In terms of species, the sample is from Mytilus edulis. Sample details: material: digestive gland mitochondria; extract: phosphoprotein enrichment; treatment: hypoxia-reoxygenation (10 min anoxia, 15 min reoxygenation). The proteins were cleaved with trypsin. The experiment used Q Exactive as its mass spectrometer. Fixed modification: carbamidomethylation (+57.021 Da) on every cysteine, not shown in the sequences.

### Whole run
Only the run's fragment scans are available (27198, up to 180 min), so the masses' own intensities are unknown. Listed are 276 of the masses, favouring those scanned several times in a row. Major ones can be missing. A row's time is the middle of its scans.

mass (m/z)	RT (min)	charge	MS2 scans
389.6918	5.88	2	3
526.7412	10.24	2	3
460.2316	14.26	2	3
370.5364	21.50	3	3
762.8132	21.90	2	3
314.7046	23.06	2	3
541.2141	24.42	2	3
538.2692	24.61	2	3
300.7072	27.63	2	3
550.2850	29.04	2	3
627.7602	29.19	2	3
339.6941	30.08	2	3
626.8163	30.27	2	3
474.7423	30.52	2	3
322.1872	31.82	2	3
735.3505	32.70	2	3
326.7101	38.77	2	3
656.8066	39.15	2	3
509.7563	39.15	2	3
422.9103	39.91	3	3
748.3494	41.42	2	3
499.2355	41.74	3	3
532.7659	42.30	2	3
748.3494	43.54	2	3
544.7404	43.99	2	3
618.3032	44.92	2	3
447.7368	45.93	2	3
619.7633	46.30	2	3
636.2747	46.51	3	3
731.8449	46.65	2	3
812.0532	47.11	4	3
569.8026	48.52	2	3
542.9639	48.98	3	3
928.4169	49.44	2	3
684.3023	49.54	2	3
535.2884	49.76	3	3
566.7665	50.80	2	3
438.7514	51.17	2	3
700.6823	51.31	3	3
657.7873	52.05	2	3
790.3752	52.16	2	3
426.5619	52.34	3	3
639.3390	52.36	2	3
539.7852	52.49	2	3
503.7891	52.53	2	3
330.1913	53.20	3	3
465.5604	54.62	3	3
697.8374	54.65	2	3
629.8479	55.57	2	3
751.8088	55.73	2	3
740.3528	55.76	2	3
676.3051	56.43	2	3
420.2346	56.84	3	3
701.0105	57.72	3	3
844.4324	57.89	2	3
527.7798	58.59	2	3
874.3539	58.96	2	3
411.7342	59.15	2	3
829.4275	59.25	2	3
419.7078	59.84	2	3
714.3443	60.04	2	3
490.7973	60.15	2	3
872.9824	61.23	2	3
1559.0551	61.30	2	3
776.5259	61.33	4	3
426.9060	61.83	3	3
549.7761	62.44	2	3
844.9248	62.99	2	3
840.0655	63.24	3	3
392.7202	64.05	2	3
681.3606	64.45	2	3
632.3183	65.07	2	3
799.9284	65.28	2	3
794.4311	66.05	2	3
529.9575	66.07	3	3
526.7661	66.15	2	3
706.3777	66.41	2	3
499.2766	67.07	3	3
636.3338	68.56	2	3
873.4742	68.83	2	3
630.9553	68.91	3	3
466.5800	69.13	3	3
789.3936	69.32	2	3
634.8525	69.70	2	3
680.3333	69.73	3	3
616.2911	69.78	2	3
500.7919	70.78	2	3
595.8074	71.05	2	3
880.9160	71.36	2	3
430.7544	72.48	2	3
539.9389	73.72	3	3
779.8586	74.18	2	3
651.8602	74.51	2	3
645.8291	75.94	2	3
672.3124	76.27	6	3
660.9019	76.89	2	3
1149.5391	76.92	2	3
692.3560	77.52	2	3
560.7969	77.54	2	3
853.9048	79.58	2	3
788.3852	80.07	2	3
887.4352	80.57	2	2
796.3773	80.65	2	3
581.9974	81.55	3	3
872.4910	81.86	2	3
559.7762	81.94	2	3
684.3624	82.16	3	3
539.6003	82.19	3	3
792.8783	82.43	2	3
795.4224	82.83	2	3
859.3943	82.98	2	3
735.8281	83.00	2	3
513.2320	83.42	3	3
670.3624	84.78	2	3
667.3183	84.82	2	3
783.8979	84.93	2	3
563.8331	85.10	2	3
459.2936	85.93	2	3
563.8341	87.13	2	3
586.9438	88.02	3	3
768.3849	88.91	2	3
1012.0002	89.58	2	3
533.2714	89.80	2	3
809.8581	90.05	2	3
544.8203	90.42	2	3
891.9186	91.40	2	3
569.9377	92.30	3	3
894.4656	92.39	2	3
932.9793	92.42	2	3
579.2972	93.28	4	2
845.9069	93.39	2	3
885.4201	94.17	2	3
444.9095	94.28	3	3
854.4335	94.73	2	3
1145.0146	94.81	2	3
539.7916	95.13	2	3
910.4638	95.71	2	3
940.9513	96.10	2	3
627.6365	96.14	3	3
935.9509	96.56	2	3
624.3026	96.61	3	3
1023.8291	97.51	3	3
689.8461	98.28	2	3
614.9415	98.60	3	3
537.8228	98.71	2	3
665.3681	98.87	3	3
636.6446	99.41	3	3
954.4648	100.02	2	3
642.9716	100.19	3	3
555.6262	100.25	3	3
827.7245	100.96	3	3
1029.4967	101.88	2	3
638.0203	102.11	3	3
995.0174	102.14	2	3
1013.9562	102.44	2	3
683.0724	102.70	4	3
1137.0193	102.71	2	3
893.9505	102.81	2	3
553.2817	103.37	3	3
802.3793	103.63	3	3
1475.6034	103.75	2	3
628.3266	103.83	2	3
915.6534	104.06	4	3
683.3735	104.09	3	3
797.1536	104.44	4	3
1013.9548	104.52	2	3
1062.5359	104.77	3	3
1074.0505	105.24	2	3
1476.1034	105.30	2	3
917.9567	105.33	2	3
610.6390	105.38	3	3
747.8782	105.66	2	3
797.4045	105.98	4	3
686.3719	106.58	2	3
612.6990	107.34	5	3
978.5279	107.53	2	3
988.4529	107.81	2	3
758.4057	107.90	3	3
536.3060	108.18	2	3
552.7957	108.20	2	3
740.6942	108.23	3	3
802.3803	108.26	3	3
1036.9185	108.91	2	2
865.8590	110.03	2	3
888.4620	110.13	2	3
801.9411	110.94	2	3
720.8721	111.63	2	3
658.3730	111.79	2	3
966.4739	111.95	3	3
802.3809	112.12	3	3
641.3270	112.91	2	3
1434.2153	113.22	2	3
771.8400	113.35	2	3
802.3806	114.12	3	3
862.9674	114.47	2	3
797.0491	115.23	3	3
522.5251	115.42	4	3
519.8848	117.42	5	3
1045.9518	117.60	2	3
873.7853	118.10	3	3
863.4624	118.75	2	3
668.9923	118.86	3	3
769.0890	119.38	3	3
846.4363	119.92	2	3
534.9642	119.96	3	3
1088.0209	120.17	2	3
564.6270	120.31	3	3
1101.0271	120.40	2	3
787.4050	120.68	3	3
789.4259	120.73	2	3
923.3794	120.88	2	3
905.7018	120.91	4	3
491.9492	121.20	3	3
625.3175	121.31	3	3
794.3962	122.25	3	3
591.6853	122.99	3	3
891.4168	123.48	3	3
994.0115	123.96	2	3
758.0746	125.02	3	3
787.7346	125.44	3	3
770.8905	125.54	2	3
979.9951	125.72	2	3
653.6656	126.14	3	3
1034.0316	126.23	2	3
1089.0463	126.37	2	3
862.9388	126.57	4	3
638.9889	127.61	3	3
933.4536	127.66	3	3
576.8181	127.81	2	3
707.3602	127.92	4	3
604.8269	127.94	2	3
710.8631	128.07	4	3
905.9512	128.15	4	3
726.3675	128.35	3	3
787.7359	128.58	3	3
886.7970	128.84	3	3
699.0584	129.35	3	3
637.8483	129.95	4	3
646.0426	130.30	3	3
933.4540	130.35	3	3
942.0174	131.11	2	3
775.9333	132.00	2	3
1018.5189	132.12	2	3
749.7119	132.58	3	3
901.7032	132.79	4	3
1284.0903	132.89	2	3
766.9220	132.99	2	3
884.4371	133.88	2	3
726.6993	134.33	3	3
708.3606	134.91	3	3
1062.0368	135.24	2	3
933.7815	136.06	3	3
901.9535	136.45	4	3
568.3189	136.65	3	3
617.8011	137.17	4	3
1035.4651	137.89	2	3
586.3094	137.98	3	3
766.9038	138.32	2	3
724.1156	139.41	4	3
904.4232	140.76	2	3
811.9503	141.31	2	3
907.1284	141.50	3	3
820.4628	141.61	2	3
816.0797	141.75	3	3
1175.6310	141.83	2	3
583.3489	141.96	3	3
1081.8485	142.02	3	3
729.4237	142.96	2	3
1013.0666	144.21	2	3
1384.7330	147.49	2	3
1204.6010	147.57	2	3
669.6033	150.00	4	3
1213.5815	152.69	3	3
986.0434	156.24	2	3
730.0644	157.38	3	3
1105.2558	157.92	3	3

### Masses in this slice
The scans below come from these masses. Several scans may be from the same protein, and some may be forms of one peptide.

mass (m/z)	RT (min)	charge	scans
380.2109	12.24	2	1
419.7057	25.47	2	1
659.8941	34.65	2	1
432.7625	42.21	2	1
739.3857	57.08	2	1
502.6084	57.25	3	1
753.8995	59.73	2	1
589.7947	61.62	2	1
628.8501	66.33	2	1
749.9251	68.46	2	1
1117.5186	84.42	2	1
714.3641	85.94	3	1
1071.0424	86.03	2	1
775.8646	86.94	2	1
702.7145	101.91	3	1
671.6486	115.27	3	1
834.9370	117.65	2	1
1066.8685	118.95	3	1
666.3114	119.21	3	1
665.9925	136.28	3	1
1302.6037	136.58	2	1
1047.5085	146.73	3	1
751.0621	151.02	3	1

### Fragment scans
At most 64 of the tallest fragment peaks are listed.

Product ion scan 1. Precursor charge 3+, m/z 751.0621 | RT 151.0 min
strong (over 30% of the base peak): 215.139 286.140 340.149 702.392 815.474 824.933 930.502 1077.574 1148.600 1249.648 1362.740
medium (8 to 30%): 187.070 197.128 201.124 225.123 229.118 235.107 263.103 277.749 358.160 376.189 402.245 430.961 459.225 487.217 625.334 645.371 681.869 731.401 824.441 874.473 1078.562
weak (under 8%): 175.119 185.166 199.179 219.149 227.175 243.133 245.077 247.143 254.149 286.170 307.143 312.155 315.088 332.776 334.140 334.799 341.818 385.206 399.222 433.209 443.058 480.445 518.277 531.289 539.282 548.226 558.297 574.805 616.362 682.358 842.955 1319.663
Best match: ELDFVGEVITAFDLGKDQVR
Chance of being right: 90%
Protein: COL6A (MEDL_55985, A0A8S3UND7)
Peak identities: 175.119 is y1 | 187.070 is GE internal | 201.124 is LD-CO internal | 215.139 is a2 | 219.149 is FV-CO internal | 225.123 is b2-H2O | 229.118 is LD internal | 235.107 is DF-CO internal | 243.133 is b2 | 247.143 is FV internal | 263.103 is DF internal | 286.140 is VGE internal | 334.140 is AFD internal | 340.149 is b3-H2O | 358.160 is b3 | 376.189 is LDF internal | 385.206 is VGEV internal | 399.222 is GEVI internal | 402.245 is y3 | 433.209 is FVGE internal | 487.217 is b4-H2O | 539.282 is y9^2+ | 574.805 is y10^2+ | 625.334 is y11^2+ | 645.371 is y5 | 681.869 is y12^2+ | 702.392 is y6 | 731.401 is y13^2+ | 815.474 is y7 | 824.441 is y15^2+ | 930.502 is y8 | 1077.574 is y9 | 1148.600 is y10 | 1249.648 is y11 | 1362.740 is y12

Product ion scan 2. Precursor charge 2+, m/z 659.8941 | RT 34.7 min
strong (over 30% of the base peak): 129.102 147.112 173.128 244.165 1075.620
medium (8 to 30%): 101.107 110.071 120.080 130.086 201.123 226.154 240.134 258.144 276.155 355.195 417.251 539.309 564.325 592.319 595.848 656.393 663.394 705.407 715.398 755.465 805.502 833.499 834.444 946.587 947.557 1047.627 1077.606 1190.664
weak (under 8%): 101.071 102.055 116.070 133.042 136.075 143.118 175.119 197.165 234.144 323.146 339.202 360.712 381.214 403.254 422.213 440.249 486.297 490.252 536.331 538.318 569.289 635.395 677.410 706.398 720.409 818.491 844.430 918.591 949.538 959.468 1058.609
Best match: KLGAGHVGIIEPK
Chance of being right: 99%
Protein: SQOR (MEDL_41489, A0A8S3T3V0)
Peak identities: 101.107 is a1 | 102.055 is Imm-E | 110.071 is Imm-H | 129.102 is y1-H2O | 130.086 is y1-NH3 | 147.112 is y1 | 226.154 is y2-H2O | 244.165 is y2 | 323.146 is GAGH internal | 355.195 is y3-H2O | 360.712 is b8^2+ | 417.251 is b9^2+ | 486.297 is y4 | 536.331 is a6 | 538.318 is b11^2+ | 539.309 is y11^2+ | 564.325 is b6 | 595.848 is y12^2+ | 635.395 is a7 | 656.393 is y6 | 663.394 is b7 | 720.409 is b8 | 755.465 is y7 | 805.502 is a9 | 833.499 is b9 | 918.591 is a10 | 946.587 is b10 | 949.538 is y9 | 1047.627 is a11 | 1058.609 is b11-NH3 | 1075.620 is b11 | 1077.606 is y11

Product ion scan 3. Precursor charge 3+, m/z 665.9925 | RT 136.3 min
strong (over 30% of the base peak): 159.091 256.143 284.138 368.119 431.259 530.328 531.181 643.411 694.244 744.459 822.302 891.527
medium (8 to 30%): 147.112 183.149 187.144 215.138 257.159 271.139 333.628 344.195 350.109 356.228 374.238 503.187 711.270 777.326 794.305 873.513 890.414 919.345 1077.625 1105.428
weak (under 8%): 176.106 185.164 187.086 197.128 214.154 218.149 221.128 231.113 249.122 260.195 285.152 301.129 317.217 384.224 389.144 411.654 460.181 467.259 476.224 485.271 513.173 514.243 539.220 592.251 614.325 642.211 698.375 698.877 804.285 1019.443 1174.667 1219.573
Best match: DDHYYQPWFTLVGGGIK
Chance of being right: 99%
Protein: SQOR (MEDL_41489, A0A8S3T3V0)
Peak identities: 147.112 is y1 | 159.091 is Imm-W | 187.144 is TL-CO internal | 197.128 is TL-H2O internal | 215.138 is TL internal | 221.128 is FT-CO internal | 231.113 is FT-H2O internal | 249.122 is FT internal | 256.143 is PW-CO internal | 260.195 is y2 | 271.139 is VGGG internal | 284.138 is PW internal | 285.152 is GGGI internal | 301.129 is HY internal | 317.217 is y3 | 350.109 is b3-H2O | 356.228 is y4-H2O | 368.119 is b3 | 374.238 is y4 | 411.654 is b6^2+ | 431.259 is y5 | 460.181 is b7^2+ | 503.187 is a4 | 513.173 is b4-H2O | 530.328 is y6 | 531.181 is b4 | 592.251 is HYYQ internal | 643.411 is y7 | 694.244 is b5 | 744.459 is y8 | 794.305 is a6 | 804.285 is b6-H2O | 822.302 is b6 | 873.513 is y9-H2O | 891.527 is y9 | 1105.428 is b8 | 1174.667 is y11

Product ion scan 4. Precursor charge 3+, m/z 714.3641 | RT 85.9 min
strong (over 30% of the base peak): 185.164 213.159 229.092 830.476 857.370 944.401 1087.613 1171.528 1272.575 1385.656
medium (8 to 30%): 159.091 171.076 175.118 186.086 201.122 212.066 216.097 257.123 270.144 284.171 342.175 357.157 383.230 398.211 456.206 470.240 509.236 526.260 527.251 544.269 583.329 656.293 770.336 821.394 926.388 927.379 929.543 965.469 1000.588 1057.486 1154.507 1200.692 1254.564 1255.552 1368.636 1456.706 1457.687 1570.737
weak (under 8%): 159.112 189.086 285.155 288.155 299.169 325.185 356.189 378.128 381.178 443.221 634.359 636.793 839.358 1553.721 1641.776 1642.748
Best match: LVTSVANAITNLSSNEENHK
Chance of being right: 99%
Protein: Armadillo repeat-containing domain-containing protein (MEDL_34993, A0A8S3SIK3)
Peak identities: 171.076 is TS-H2O internal | 185.164 is a2 | 186.086 is AN internal | 189.086 is TS internal | 201.122 is VT internal | 213.159 is b2 | 216.097 is TN internal | 257.123 is ANA internal | 270.144 is VTS-H2O internal | 284.171 is y2 | 285.155 is VAN internal | 288.155 is VTS internal | 299.169 is NAI internal | 356.189 is VANA internal | 383.230 is b4-H2O | 398.211 is y3 | 527.251 is y4 | 636.793 is y11^2+ | 656.293 is y5 | 770.336 is y6 | 821.394 is y15^2+ | 839.358 is y7-H2O | 857.370 is y7 | 926.388 is y8-H2O | 927.379 is y8-NH3 | 944.401 is y8 | 1057.486 is y9 | 1154.507 is y10-NH3 | 1171.528 is y10 | 1254.564 is y11-H2O | 1255.552 is y11-NH3 | 1272.575 is y11 | 1368.636 is y12-NH3 | 1385.656 is y12 | 1456.706 is y13 | 1553.721 is y14-NH3 | 1570.737 is y14 | 1641.776 is y15

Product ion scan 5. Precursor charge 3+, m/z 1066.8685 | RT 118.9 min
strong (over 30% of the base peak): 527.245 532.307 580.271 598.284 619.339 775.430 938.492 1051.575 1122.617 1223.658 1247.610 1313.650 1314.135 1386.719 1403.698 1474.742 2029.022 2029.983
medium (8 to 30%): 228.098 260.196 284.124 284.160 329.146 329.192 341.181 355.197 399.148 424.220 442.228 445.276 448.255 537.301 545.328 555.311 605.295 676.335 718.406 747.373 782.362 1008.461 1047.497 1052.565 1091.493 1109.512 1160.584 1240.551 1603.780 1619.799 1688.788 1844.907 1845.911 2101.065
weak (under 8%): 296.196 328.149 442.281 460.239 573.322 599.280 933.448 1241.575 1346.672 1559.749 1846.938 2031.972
Best match: LTSASLPADDKAPSPETMYTALYGVSSGQLK
Chance of being right: 99%
Protein: Armadillo repeat-containing domain-containing protein (MEDL_34993, A0A8S3SIK3)
Peak identities: 260.196 is y2 | 284.124 is PAD internal | 284.160 is b3-H2O | 328.149 is PET internal | 355.197 is b4-H2O | 399.148 is PADD internal | 442.228 is b5-H2O | 445.276 is y4 | 460.239 is b5 | 527.245 is PADDK internal | 532.307 is y5 | 545.328 is a6 | 555.311 is b6-H2O | 573.322 is b6 | 598.284 is PADDKA internal | 619.339 is y6 | 718.406 is y7 | 775.430 is y8 | 938.492 is y9 | 1051.575 is y10 | 1122.617 is y11 | 1223.658 is y12 | 1386.719 is y13 | 1844.907 is y17 | 1845.911 is y17 M+1

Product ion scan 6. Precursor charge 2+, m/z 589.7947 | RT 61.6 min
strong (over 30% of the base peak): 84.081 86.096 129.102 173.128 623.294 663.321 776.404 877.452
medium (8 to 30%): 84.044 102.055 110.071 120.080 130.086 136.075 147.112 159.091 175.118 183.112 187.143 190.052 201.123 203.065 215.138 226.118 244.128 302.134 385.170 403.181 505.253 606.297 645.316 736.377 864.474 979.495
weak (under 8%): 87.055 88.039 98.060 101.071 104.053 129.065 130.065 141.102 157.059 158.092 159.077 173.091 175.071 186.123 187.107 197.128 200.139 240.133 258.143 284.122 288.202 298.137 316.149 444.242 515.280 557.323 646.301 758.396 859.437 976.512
Best match: SDVTLGTGCLR
Chance of being right: 99%
Protein: Metalloendopeptidase (MEDL_22844, A0A8S3RQS8)
Peak identities: 86.096 is Imm-L/I | 88.039 is Imm-D | 158.092 is y1-NH3 | 159.077 is GT internal | 173.128 is VT-CO internal | 175.071 is a2 | 175.118 is y1 | 183.112 is VT-H2O internal | 187.143 is TL-CO internal | 197.128 is TL-H2O internal | 201.123 is VT internal | 203.065 is b2 | 215.138 is TL internal | 284.122 is b3-H2O | 288.202 is y2 | 298.137 is DVT-H2O internal | 302.134 is b3 | 316.149 is DVT internal | 385.170 is b4-H2O | 403.181 is b4 | 505.253 is y4 | 606.297 is y5 | 645.316 is y6-H2O | 646.301 is y6-NH3 | 663.321 is y6 | 758.396 is y7-H2O | 776.404 is y7 | 859.437 is y8-H2O | 877.452 is y8 | 976.512 is y9

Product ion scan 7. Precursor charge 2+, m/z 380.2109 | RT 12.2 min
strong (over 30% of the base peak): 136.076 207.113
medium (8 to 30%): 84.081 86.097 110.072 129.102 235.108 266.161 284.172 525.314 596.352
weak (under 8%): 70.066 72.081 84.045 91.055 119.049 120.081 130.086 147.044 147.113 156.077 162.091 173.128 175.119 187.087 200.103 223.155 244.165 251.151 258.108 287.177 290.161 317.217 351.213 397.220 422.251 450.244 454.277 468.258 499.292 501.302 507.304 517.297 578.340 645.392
Best match: YAAGLHK
Chance of being right: 99%
Protein: SQOR (MEDL_41489, A0A8S3T3V0)
Peak identities: 84.081 is Imm-K-NH3 | 86.097 is Imm-L/I | 110.072 is Imm-H | 129.102 is y1-H2O | 130.086 is y1-NH3 | 136.076 is Imm-Y | 147.113 is y1 | 200.103 is AAG internal | 207.113 is a2 | 223.155 is LH-CO internal | 235.108 is b2 | 251.151 is LH internal | 266.161 is y2-H2O | 284.172 is y2 | 454.277 is y4 | 525.314 is y5 | 596.352 is y6

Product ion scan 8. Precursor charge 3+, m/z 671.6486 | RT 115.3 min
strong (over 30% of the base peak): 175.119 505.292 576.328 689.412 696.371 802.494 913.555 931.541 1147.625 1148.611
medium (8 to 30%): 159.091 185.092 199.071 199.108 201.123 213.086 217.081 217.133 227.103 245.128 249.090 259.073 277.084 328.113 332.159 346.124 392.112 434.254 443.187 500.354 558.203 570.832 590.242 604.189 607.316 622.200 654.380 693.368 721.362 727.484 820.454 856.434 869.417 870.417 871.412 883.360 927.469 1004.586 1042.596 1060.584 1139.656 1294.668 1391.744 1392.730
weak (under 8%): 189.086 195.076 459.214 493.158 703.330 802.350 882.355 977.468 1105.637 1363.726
Best match: M[+15.9949]EDTEPFSEELLAAMKR
Chance of being right: 99%
Protein: GNAO (MEDL_18185, A0A8S3RAD4)
Peak identities: 175.119 is y1 | 189.086 is DT-CO internal | 199.071 is DT-H2O internal | 199.108 is EP-CO internal | 213.086 is b2-CH4SO | 217.081 is DT internal | 217.133 is PF-CO internal | 227.103 is EP internal | 245.128 is PF internal | 249.090 is a2 | 259.073 is b2-H2O | 277.084 is b2 | 328.113 is b3-CH4SO | 332.159 is PFS internal | 346.124 is EDT internal | 392.112 is b3 | 434.254 is y3 | 493.158 is b4 | 505.292 is y4 | 558.203 is b5-CH4SO | 576.328 is y5 | 590.242 is PFSEE internal | 604.189 is b5-H2O | 622.200 is b5 | 689.412 is y6 | 696.371 is y12^2+ | 703.330 is PFSEEL internal | 802.494 is y7 | 931.541 is y8 | 1060.584 is y9 | 1147.625 is y10 | 1294.668 is y11 | 1391.744 is y12

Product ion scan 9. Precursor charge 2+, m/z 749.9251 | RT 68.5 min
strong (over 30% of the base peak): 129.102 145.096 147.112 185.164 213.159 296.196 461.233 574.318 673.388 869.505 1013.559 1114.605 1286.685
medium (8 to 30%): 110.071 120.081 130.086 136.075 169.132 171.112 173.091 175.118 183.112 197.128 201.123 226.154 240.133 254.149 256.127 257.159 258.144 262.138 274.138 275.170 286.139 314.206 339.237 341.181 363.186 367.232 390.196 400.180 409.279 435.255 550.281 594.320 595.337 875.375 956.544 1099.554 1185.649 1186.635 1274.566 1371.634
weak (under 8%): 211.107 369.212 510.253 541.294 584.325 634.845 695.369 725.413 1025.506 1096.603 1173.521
Best match: LVTATGSPVVLADQK
Chance of being right: 99%
Protein: FAS1 domain-containing protein (MEDL_64573, A0A8S3V5S4)
Peak identities: 129.102 is y1-H2O | 130.086 is y1-NH3 | 145.096 is TA-CO internal | 147.112 is y1 | 169.132 is PV-CO internal | 173.091 is TA internal | 183.112 is VT-H2O internal | 185.164 is a2 | 197.128 is PV internal | 201.123 is VT internal | 213.159 is b2 | 256.127 is TAT-H2O internal | 257.159 is y2-H2O | 258.144 is y2-NH3 | 274.138 is TAT internal | 275.170 is y2 | 296.196 is b3-H2O | 314.206 is b3 | 341.181 is GSPV internal | 367.232 is b4-H2O | 390.196 is y3 | 409.279 is PVVL internal | 435.255 is y8^2+ | 461.233 is y4 | 574.318 is y5 | 584.325 is y12-H2O^2+ | 634.845 is y13-H2O^2+ | 673.388 is y6 | 869.505 is y8 | 956.544 is y9 | 1013.559 is y10 | 1096.603 is y11-H2O | 1114.605 is y11 | 1185.649 is y12 | 1286.685 is y13
Probably co-isolated: KPTANLDSYFTDK [z=2] - 226.154 is b2 | 262.138 is y2 | 363.186 is y3 | 510.253 is y4 | 875.375 is y7 | 1371.634 is y12

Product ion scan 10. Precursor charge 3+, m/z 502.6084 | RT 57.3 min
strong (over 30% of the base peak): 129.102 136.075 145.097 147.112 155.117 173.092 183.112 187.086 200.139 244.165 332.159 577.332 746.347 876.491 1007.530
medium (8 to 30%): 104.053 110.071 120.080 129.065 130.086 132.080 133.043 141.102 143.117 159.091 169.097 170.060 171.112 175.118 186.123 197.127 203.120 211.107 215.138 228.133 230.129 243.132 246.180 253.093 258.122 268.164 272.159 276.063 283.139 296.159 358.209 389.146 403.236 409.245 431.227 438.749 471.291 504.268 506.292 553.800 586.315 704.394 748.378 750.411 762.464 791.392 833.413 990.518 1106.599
Best match: NLTAVMNGKPAYVK
Chance of being right: 99%
Protein: SQOR (MEDL_41489, A0A8S3T3V0)
Peak identities: 104.053 is Imm-M | 129.102 is y1-H2O | 130.086 is y1-NH3 | 136.075 is Imm-Y | 147.112 is y1 | 200.139 is a2 | 211.107 is b2-NH3 | 228.133 is b2 | 246.180 is y2 | 272.159 is TAV internal | 332.159 is PAY internal | 409.245 is y3 | 431.227 is PAYV internal | 438.749 is y8^2+ | 504.268 is y9^2+ | 553.800 is y10^2+ | 577.332 is y5 | 876.491 is y8 | 1007.530 is y9 | 1106.599 is y10

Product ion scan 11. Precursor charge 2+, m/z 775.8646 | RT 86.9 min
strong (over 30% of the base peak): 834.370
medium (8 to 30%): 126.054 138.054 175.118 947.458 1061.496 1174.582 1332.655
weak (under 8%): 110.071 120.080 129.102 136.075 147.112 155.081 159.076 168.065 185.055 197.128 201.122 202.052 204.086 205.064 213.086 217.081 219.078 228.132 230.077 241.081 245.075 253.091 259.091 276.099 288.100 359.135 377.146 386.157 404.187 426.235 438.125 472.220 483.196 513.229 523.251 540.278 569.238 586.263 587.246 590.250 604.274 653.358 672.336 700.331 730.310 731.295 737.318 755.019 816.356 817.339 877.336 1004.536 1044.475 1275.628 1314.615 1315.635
Best match: AM[+15.9949]GTLNIPFGENDR
Chance of being right: 99%
Protein: GNAO (MEDL_18185, A0A8S3RAD4)
Peak identities: 120.080 is Imm-F | 155.081 is b2-CH4SO | 159.076 is GT internal | 175.118 is y1 | 205.064 is M[+15.9949]G internal | 219.078 is b2 | 228.132 is LN internal | 230.077 is ND internal | 276.099 is b3 | 359.135 is b4-H2O | 377.146 is b4 | 404.187 is y3 | 426.235 is b5-CH4SO | 472.220 is b5-H2O | 540.278 is b6-CH4SO | 586.263 is b6-H2O | 587.246 is b6-NH3 | 590.250 is y5 | 604.274 is b6 | 653.358 is b7-CH4SO | 700.331 is b7-NH3 | 737.318 is y6 | 816.356 is y7-H2O | 817.339 is y7-NH3 | 834.370 is y7 | 947.458 is y8 | 1044.475 is y9-NH3 | 1061.496 is y9 | 1174.582 is y10 | 1275.628 is y11 | 1332.655 is y12

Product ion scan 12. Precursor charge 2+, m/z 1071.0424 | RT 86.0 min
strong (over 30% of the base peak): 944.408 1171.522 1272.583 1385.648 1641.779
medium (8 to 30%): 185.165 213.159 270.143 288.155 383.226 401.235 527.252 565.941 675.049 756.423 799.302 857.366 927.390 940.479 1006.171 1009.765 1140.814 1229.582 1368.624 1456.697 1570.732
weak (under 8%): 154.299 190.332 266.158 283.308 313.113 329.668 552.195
Same neutral mass as scan 4, in a different charge state and at about the same time. Recurring here: scan 4's y7, y8, y10, y11, y12, y13, y14 and y15.
Best match: LVTSVANAITNLSSNEENHK
Chance of being right: 99%
Protein: Armadillo repeat-containing domain-containing protein (MEDL_34993, A0A8S3SIK3)
Peak identities: 185.165 is a2 | 213.159 is b2 | 266.158 is y2-H2O | 270.143 is VTS-H2O internal | 288.155 is VTS internal | 383.226 is b4-H2O | 401.235 is b4 | 527.252 is y4 | 756.423 is b8 | 857.366 is y7 | 927.390 is y8-NH3 | 944.408 is y8 | 1171.522 is y10 | 1272.583 is y11 | 1368.624 is y12-NH3 | 1385.648 is y12 | 1456.697 is y13 | 1570.732 is y14 | 1641.779 is y15

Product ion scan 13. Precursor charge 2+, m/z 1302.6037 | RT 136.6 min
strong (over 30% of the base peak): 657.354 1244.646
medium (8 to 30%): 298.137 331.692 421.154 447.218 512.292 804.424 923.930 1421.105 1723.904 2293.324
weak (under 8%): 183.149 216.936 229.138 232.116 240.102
Best match: CIM[+15.9949]AEFNYDSLPLETFPIDQGK
Chance of being right: 60%
Protein: SQOR (MEDL_41489, A0A8S3T3V0), if the peptide is right
Peak identities: 421.154 is b3 | 447.218 is y4 | 657.354 is y6 | 804.424 is y7 | 1244.646 is y11

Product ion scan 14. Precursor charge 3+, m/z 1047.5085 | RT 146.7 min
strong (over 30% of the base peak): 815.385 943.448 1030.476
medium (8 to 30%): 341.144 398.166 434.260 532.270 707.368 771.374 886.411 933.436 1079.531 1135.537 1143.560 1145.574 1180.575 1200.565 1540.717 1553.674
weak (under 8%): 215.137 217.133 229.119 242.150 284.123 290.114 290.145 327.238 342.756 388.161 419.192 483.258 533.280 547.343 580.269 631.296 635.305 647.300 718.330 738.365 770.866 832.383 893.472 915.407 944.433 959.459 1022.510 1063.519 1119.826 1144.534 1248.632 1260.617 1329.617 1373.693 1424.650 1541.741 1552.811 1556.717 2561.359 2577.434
Best match: KLEDCVSTLVDLTLEDETGESVCLSSLK
Chance of being right: 99%
Protein: Armadillo repeat-containing domain-containing protein (MEDL_34993, A0A8S3SIK3)
Peak identities: 434.260 is y4 | 547.343 is y5 | 707.368 is y6 | 832.383 is b7 | 893.472 is y8 | 915.407 is b8-H2O | 933.436 is b8 | 1022.510 is y9 | 1079.531 is y10 | 1145.574 is b10 | 1180.575 is y11 | 1260.617 is b11 | 1373.693 is b12 | 1424.650 is y13 | 1553.674 is y14

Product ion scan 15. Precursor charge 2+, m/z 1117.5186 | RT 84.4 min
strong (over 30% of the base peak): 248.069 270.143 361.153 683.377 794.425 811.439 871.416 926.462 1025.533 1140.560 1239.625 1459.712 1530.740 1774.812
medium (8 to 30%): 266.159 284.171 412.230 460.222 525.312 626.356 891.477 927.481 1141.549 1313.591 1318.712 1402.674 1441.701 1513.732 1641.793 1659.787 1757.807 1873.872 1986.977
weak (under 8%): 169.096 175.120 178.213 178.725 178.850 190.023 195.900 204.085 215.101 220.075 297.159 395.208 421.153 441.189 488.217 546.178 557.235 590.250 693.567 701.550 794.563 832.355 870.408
Best match: SCLVDEAGYVDVDQGTLQHK
Chance of being right: 99%
Protein: SQOR (MEDL_41489, A0A8S3T3V0)
Peak identities: 215.101 is VD internal | 220.075 is a2 | 248.069 is b2 | 266.159 is y2-H2O | 284.171 is y2 | 361.153 is b3 | 395.208 is y3-NH3 | 412.230 is y3 | 460.222 is b4 | 488.217 is CLVD internal | 525.312 is y4 | 557.235 is b5-H2O | 626.356 is y5 | 683.377 is y6 | 794.425 is y7-NH3 | 811.439 is y7 | 832.355 is b8 | 926.462 is y8 | 1025.533 is y9 | 1140.560 is y10 | 1239.625 is y11 | 1402.674 is y12 | 1441.701 is y13-H2O | 1459.712 is y13 | 1513.732 is y14-NH3 | 1530.740 is y14 | 1641.793 is y15-H2O | 1659.787 is y15 | 1757.807 is y16-NH3 | 1774.812 is y16 | 1873.872 is y17 | 1986.977 is y18

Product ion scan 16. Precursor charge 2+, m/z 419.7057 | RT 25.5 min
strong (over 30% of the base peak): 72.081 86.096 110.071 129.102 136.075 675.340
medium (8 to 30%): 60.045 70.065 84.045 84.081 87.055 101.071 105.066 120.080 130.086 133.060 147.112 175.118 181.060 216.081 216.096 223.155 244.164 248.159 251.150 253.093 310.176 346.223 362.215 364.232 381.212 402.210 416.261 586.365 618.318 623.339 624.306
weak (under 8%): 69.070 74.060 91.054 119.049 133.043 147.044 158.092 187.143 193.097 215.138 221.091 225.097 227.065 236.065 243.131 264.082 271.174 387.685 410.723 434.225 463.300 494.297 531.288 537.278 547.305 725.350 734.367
Best match: YGSDQIR
Chance of being right: 99%
Protein: CTSD (MEDL_10698, A0A8S3QMP9)
Peak identities: 60.045 is Imm-S | 84.045 is Imm-Q-NH3 | 86.096 is Imm-L/I | 101.071 is Imm-Q | 136.075 is Imm-Y | 158.092 is y1-NH3 | 175.118 is y1 | 193.097 is a2 | 221.091 is b2 | 271.174 is y2-NH3 | 416.261 is y3 | 531.288 is y4 | 618.318 is y5 | 675.340 is y6

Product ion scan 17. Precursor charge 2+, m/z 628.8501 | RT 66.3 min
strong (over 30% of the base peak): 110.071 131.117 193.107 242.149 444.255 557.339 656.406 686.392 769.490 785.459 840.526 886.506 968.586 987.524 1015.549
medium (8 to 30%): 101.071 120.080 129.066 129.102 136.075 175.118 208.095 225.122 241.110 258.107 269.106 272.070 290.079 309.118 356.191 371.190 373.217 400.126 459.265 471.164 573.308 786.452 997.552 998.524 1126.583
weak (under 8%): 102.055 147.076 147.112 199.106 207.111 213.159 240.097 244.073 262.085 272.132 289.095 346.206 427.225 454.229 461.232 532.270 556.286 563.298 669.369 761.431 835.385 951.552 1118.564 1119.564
Best match: LQETVLNGINR
Chance of being right: 99%
Protein: Armadillo repeat-containing domain-containing protein (MEDL_34993, A0A8S3SIK3)
Peak identities: 101.071 is Imm-Q | 102.055 is Imm-E | 175.118 is y1 | 225.122 is b2-NH3 | 242.149 is b2 | 272.132 is y2-NH3 | 371.190 is b3 | 454.229 is b4-H2O | 459.265 is y4 | 556.286 is y5-NH3 | 563.298 is y10-H2O^2+ | 573.308 is y5 | 669.369 is y6-NH3 | 686.392 is y6 | 785.459 is y7 | 886.506 is y8 | 998.524 is y9-NH3 | 1015.549 is y9 | 1126.583 is y10-NH3
Probably co-isolated: ECQALVLAPTR [z=2] - 290.079 is b2 | 373.217 is y3 | 444.255 is y4 | 557.339 is y5 | 656.406 is y6 | 769.490 is y7 | 840.526 is y8 | 968.586 is y9

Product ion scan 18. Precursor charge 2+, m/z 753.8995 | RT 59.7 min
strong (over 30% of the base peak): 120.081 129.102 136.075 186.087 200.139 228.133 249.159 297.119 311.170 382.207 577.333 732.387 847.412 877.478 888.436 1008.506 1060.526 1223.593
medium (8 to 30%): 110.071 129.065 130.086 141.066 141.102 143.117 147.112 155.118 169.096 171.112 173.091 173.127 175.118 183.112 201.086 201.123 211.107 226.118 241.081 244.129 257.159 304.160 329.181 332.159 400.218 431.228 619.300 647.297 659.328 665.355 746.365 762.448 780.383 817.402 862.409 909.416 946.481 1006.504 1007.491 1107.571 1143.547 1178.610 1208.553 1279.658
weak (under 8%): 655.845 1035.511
Compared with scan 10, the neutral mass is about 0.98 Da heavier. Recurring here: scan 10's b2, y1 and y5. Shifted by that mass: that scan's y8 to 877.478, y9 to 1008.506, y10 to 1107.571.
Best match: NLTAVMN[+0.9840]GKPAYVK
Chance of being right: 98%
Protein: SQOR (MEDL_41489, A0A8S3T3V0)
Peak identities: 129.102 is y1-H2O | 130.086 is y1-NH3 | 136.075 is Imm-Y | 147.112 is y1 | 200.139 is a2 | 211.107 is b2-NH3 | 228.133 is b2 | 311.170 is b3-H2O | 329.181 is b3 | 332.159 is PAY internal | 382.207 is b4-H2O | 400.218 is b4 | 431.228 is PAYV internal | 577.333 is y5 | 762.448 is y7 | 877.478 is y8 | 1008.506 is y9 | 1107.571 is y10 | 1178.610 is y11 | 1279.658 is y12

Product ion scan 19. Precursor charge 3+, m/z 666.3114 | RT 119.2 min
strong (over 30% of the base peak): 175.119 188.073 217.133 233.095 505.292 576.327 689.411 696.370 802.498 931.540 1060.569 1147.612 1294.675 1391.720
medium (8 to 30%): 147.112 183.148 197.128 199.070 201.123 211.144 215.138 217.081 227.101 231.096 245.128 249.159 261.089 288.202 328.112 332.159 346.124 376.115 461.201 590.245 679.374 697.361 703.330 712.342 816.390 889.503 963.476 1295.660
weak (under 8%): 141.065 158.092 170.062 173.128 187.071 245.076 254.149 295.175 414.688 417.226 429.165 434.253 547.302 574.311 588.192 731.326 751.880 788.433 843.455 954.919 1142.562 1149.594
Compared with scan 8, this peptide measures about 16.01 Da lighter. The peaks in common include that scan's y6, y7, y8, y9, y10, y11, y12 and y12^2+.
Best match: MEDTEPFSEELLAAMKR
Chance of being right: 90%
Protein: GNAO (MEDL_18185, A0A8S3RAD4)
Peak identities: 158.092 is y1-NH3 | 175.119 is y1 | 199.070 is DT-H2O internal | 217.081 is DT internal | 217.133 is PF-CO internal | 227.101 is EP internal | 231.096 is TE internal | 233.095 is a2 | 245.076 is ED internal | 245.128 is PF internal | 261.089 is b2 | 328.112 is EDT-H2O internal | 332.159 is PFS internal | 346.124 is EDT internal | 376.115 is b3 | 417.226 is y3-NH3 | 434.253 is y3 | 461.201 is EPFS internal | 505.292 is y4 | 574.311 is y10^2+ | 576.327 is y5 | 588.192 is b5-H2O | 590.245 is PFSEE internal | 689.411 is y6 | 696.370 is y12^2+ | 703.330 is PFSEEL internal | 751.880 is y13-H2O^2+ | 802.498 is y7 | 931.540 is y8 | 1060.569 is y9 | 1147.612 is y10 | 1294.675 is y11 | 1391.720 is y12

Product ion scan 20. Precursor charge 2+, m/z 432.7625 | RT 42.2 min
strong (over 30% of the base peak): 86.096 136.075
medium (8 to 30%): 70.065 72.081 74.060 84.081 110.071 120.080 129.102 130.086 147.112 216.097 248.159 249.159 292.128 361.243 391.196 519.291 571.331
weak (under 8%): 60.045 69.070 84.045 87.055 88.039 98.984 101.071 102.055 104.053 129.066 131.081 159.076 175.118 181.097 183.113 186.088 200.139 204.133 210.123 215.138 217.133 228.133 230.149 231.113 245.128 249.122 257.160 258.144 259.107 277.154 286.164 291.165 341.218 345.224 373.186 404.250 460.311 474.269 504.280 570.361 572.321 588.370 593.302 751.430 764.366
Best match: IYQVITK
Chance of being right: 99%
Protein: Armadillo repeat-containing domain-containing protein (MEDL_34993, A0A8S3SIK3)
Peak identities: 72.081 is Imm-V | 74.060 is Imm-T | 84.045 is Imm-Q-NH3 | 84.081 is Imm-K-NH3 | 86.096 is Imm-L/I | 101.071 is Imm-Q | 129.102 is y1-H2O | 130.086 is y1-NH3 | 136.075 is Imm-Y | 147.112 is y1 | 200.139 is QV-CO internal | 215.138 is IT internal | 228.133 is QV internal | 230.149 is y2-H2O | 248.159 is y2 | 249.159 is a2 | 277.154 is b2 | 292.128 is YQ internal | 341.218 is QVI internal | 361.243 is y3 | 391.196 is YQV internal | 460.311 is y4 | 504.280 is b4 | 570.361 is y5-H2O | 588.370 is y5 | 751.430 is y6

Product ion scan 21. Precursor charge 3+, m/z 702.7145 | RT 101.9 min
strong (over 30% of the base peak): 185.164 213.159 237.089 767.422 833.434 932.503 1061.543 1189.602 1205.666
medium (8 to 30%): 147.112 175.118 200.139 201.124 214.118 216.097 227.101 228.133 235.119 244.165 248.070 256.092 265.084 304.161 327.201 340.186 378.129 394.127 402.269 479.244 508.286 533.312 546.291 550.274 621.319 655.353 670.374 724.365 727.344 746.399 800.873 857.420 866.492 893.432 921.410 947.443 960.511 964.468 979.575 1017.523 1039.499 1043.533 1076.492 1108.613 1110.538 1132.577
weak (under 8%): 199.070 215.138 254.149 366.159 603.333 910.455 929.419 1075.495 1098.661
Best match: VLVNLSCNPELVPHMLAAK with an M+1 precursor
Chance of being right: 95%
Protein: Armadillo repeat-containing domain-containing protein (MEDL_34993, A0A8S3SIK3)
Peak identities: 147.112 is y1 | 185.164 is a2 | 200.139 is y2-H2O | 201.124 is y2-NH3 | 213.159 is b2 | 327.201 is LVN internal | 340.186 is PEL internal | 366.159 is PHM internal | 402.269 is y4 | 479.244 is PHML internal | 533.312 is y5 | 546.291 is y10-NH3^2+ | 603.333 is y11^2+ | 621.319 is PHMLAA internal | 670.374 is y6 | 767.422 is y7 | 866.492 is y8 | 979.575 is y9 | 1108.613 is y10 | 1205.666 is y11

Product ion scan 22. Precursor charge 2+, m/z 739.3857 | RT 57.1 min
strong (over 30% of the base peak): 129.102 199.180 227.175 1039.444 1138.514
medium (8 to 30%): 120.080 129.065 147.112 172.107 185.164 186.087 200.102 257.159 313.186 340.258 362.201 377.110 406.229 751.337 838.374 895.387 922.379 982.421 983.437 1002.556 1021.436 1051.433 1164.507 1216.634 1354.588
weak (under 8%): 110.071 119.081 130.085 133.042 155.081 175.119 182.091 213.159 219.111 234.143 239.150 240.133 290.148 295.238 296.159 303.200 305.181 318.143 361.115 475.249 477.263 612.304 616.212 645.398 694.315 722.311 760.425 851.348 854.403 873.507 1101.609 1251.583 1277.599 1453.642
Best match: LLIVGSGSGGCATASK
Chance of being right: 99%
Protein: a variant or close relative of SQOR (MEDL_41489, A0A8S3T3V0)
Peak identities: 129.102 is y1-H2O | 130.085 is y1-NH3 | 133.042 is Imm-C(cam) | 147.112 is y1 | 185.164 is IV-CO internal | 199.180 is a2 | 213.159 is IV internal | 227.175 is b2 | 234.143 is y2 | 305.181 is y3 | 340.258 is b3 | 406.229 is y4 | 477.263 is y5 | 694.315 is y7 | 751.337 is y8 | 838.374 is y9 | 895.387 is y10 | 982.421 is y11 | 1021.436 is y12-H2O | 1039.444 is y12 | 1138.514 is y13 | 1251.583 is y14

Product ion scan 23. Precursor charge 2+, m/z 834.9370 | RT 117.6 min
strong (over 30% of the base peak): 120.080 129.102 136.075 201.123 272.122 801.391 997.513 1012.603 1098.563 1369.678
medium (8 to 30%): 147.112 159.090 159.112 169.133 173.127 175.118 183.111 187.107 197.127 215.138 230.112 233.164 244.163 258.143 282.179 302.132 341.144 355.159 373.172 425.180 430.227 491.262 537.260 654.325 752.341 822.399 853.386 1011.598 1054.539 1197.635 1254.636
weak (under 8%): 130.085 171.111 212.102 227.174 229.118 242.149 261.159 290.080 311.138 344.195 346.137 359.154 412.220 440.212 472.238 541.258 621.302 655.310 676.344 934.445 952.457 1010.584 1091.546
Best match: ISVDGVTPVFYNMVK
Chance of being right: 99%
Protein: CTSD (MEDL_10698, A0A8S3QMP9)
Peak identities: 120.080 is Imm-F | 129.102 is y1-H2O | 130.085 is y1-NH3 | 136.075 is Imm-Y | 147.112 is y1 | 159.112 is SV-CO internal | 169.133 is PV-CO internal | 173.127 is a2 | 183.111 is b2-H2O | 187.107 is SV internal | 197.127 is PV internal | 201.123 is b2 | 258.143 is GVT internal | 272.122 is VDG internal | 282.179 is b3-H2O | 302.132 is SVD internal | 311.138 is FY internal | 344.195 is PVF internal | 359.154 is SVDG internal | 373.172 is DGVT internal | 425.180 is FYN internal | 472.238 is b5 | 491.262 is y4 | 621.302 is PVFYN internal | 654.325 is y5 | 676.344 is y12-H2O^2+ | 752.341 is PVFYNM internal | 801.391 is y6 | 997.513 is y8 | 1098.563 is y9 | 1197.635 is y10 | 1254.636 is y11 | 1369.678 is y12

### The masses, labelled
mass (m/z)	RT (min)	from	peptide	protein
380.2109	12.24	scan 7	YAAGLHK	SQOR (A0A8S3T3V0)
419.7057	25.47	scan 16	YGSDQIR	CTSD (A0A8S3QMP9)
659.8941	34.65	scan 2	KLGAGHVGIIEPK	SQOR (A0A8S3T3V0)
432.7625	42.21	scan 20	IYQVITK	Armadillo repeat-containing domain-containing protein (A0A8S3SIK3)
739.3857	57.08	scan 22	LLIVGSGSGGCATASK	a variant or close relative of SQOR (A0A8S3T3V0)
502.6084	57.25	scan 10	NLTAVMNGKPAYVK	SQOR (A0A8S3T3V0)
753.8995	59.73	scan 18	NLTAVMN[+0.9840]GKPAYVK	SQOR (A0A8S3T3V0)
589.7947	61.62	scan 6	SDVTLGTGCLR	Metalloendopeptidase (A0A8S3RQS8)
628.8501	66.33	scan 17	LQETVLNGINR	Armadillo repeat-containing domain-containing protein (A0A8S3SIK3)
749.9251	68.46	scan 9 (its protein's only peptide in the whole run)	LVTATGSPVVLADQK	FAS1 domain-containing protein (A0A8S3V5S4) (rests on one peptide)
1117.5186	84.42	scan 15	SCLVDEAGYVDVDQGTLQHK	SQOR (A0A8S3T3V0)
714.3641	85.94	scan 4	LVTSVANAITNLSSNEENHK	Armadillo repeat-containing domain-containing protein (A0A8S3SIK3)
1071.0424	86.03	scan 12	LVTSVANAITNLSSNEENHK	Armadillo repeat-containing domain-containing protein (A0A8S3SIK3)
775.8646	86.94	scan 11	AM[+15.9949]GTLNIPFGENDR	GNAO (A0A8S3RAD4)
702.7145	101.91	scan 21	VLVNLSCNPELVPHMLAAK with an M+1 precursor	Armadillo repeat-containing domain-containing protein (A0A8S3SIK3)
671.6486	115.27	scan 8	M[+15.9949]EDTEPFSEELLAAMKR	GNAO (A0A8S3RAD4)
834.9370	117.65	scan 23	ISVDGVTPVFYNMVK	CTSD (A0A8S3QMP9)
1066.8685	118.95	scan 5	LTSASLPADDKAPSPETMYTALYGVSSGQLK	Armadillo repeat-containing domain-containing protein (A0A8S3SIK3)
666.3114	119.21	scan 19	MEDTEPFSEELLAAMKR	GNAO (A0A8S3RAD4)
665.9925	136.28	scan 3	DDHYYQPWFTLVGGGIK	SQOR (A0A8S3T3V0)
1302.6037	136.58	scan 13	CIM[+15.9949]AEFNYDSLPLETFPIDQGK (uncertain)	SQOR (A0A8S3T3V0), if the peptide is right
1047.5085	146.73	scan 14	KLEDCVSTLVDLTLEDETGESVCLSSLK	Armadillo repeat-containing domain-containing protein (A0A8S3SIK3)
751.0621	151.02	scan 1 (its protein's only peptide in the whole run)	ELDFVGEVITAFDLGKDQVR	COL6A (A0A8S3UND7) (rests on one peptide)

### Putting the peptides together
- Scans 2, 3, 7, 10, 15, 18 and 22: 6 peptides of SQOR (MEDL_41489, A0A8S3T3V0) or of its close relatives. Scan 13 may belong here too.
- Scans 4, 5, 12, 14, 17, 20 and 21: 6 peptides of Armadillo repeat-containing domain-containing protein (MEDL_34993, A0A8S3SIK3). These scans cover residues 252-262, 299-346, 386-404, 441-471 and 492-498 of its 498 residues.
- Scans 8, 11 and 19: 2 peptides of GNAO (MEDL_18185, A0A8S3RAD4). These scans cover residues 87-100 and 114-130 of its 354 residues.
- Scans 16 and 23: 2 peptides of CTSD (MEDL_10698, A0A8S3QMP9). These scans cover residues 48-54 and 190-204 of its 444 residues.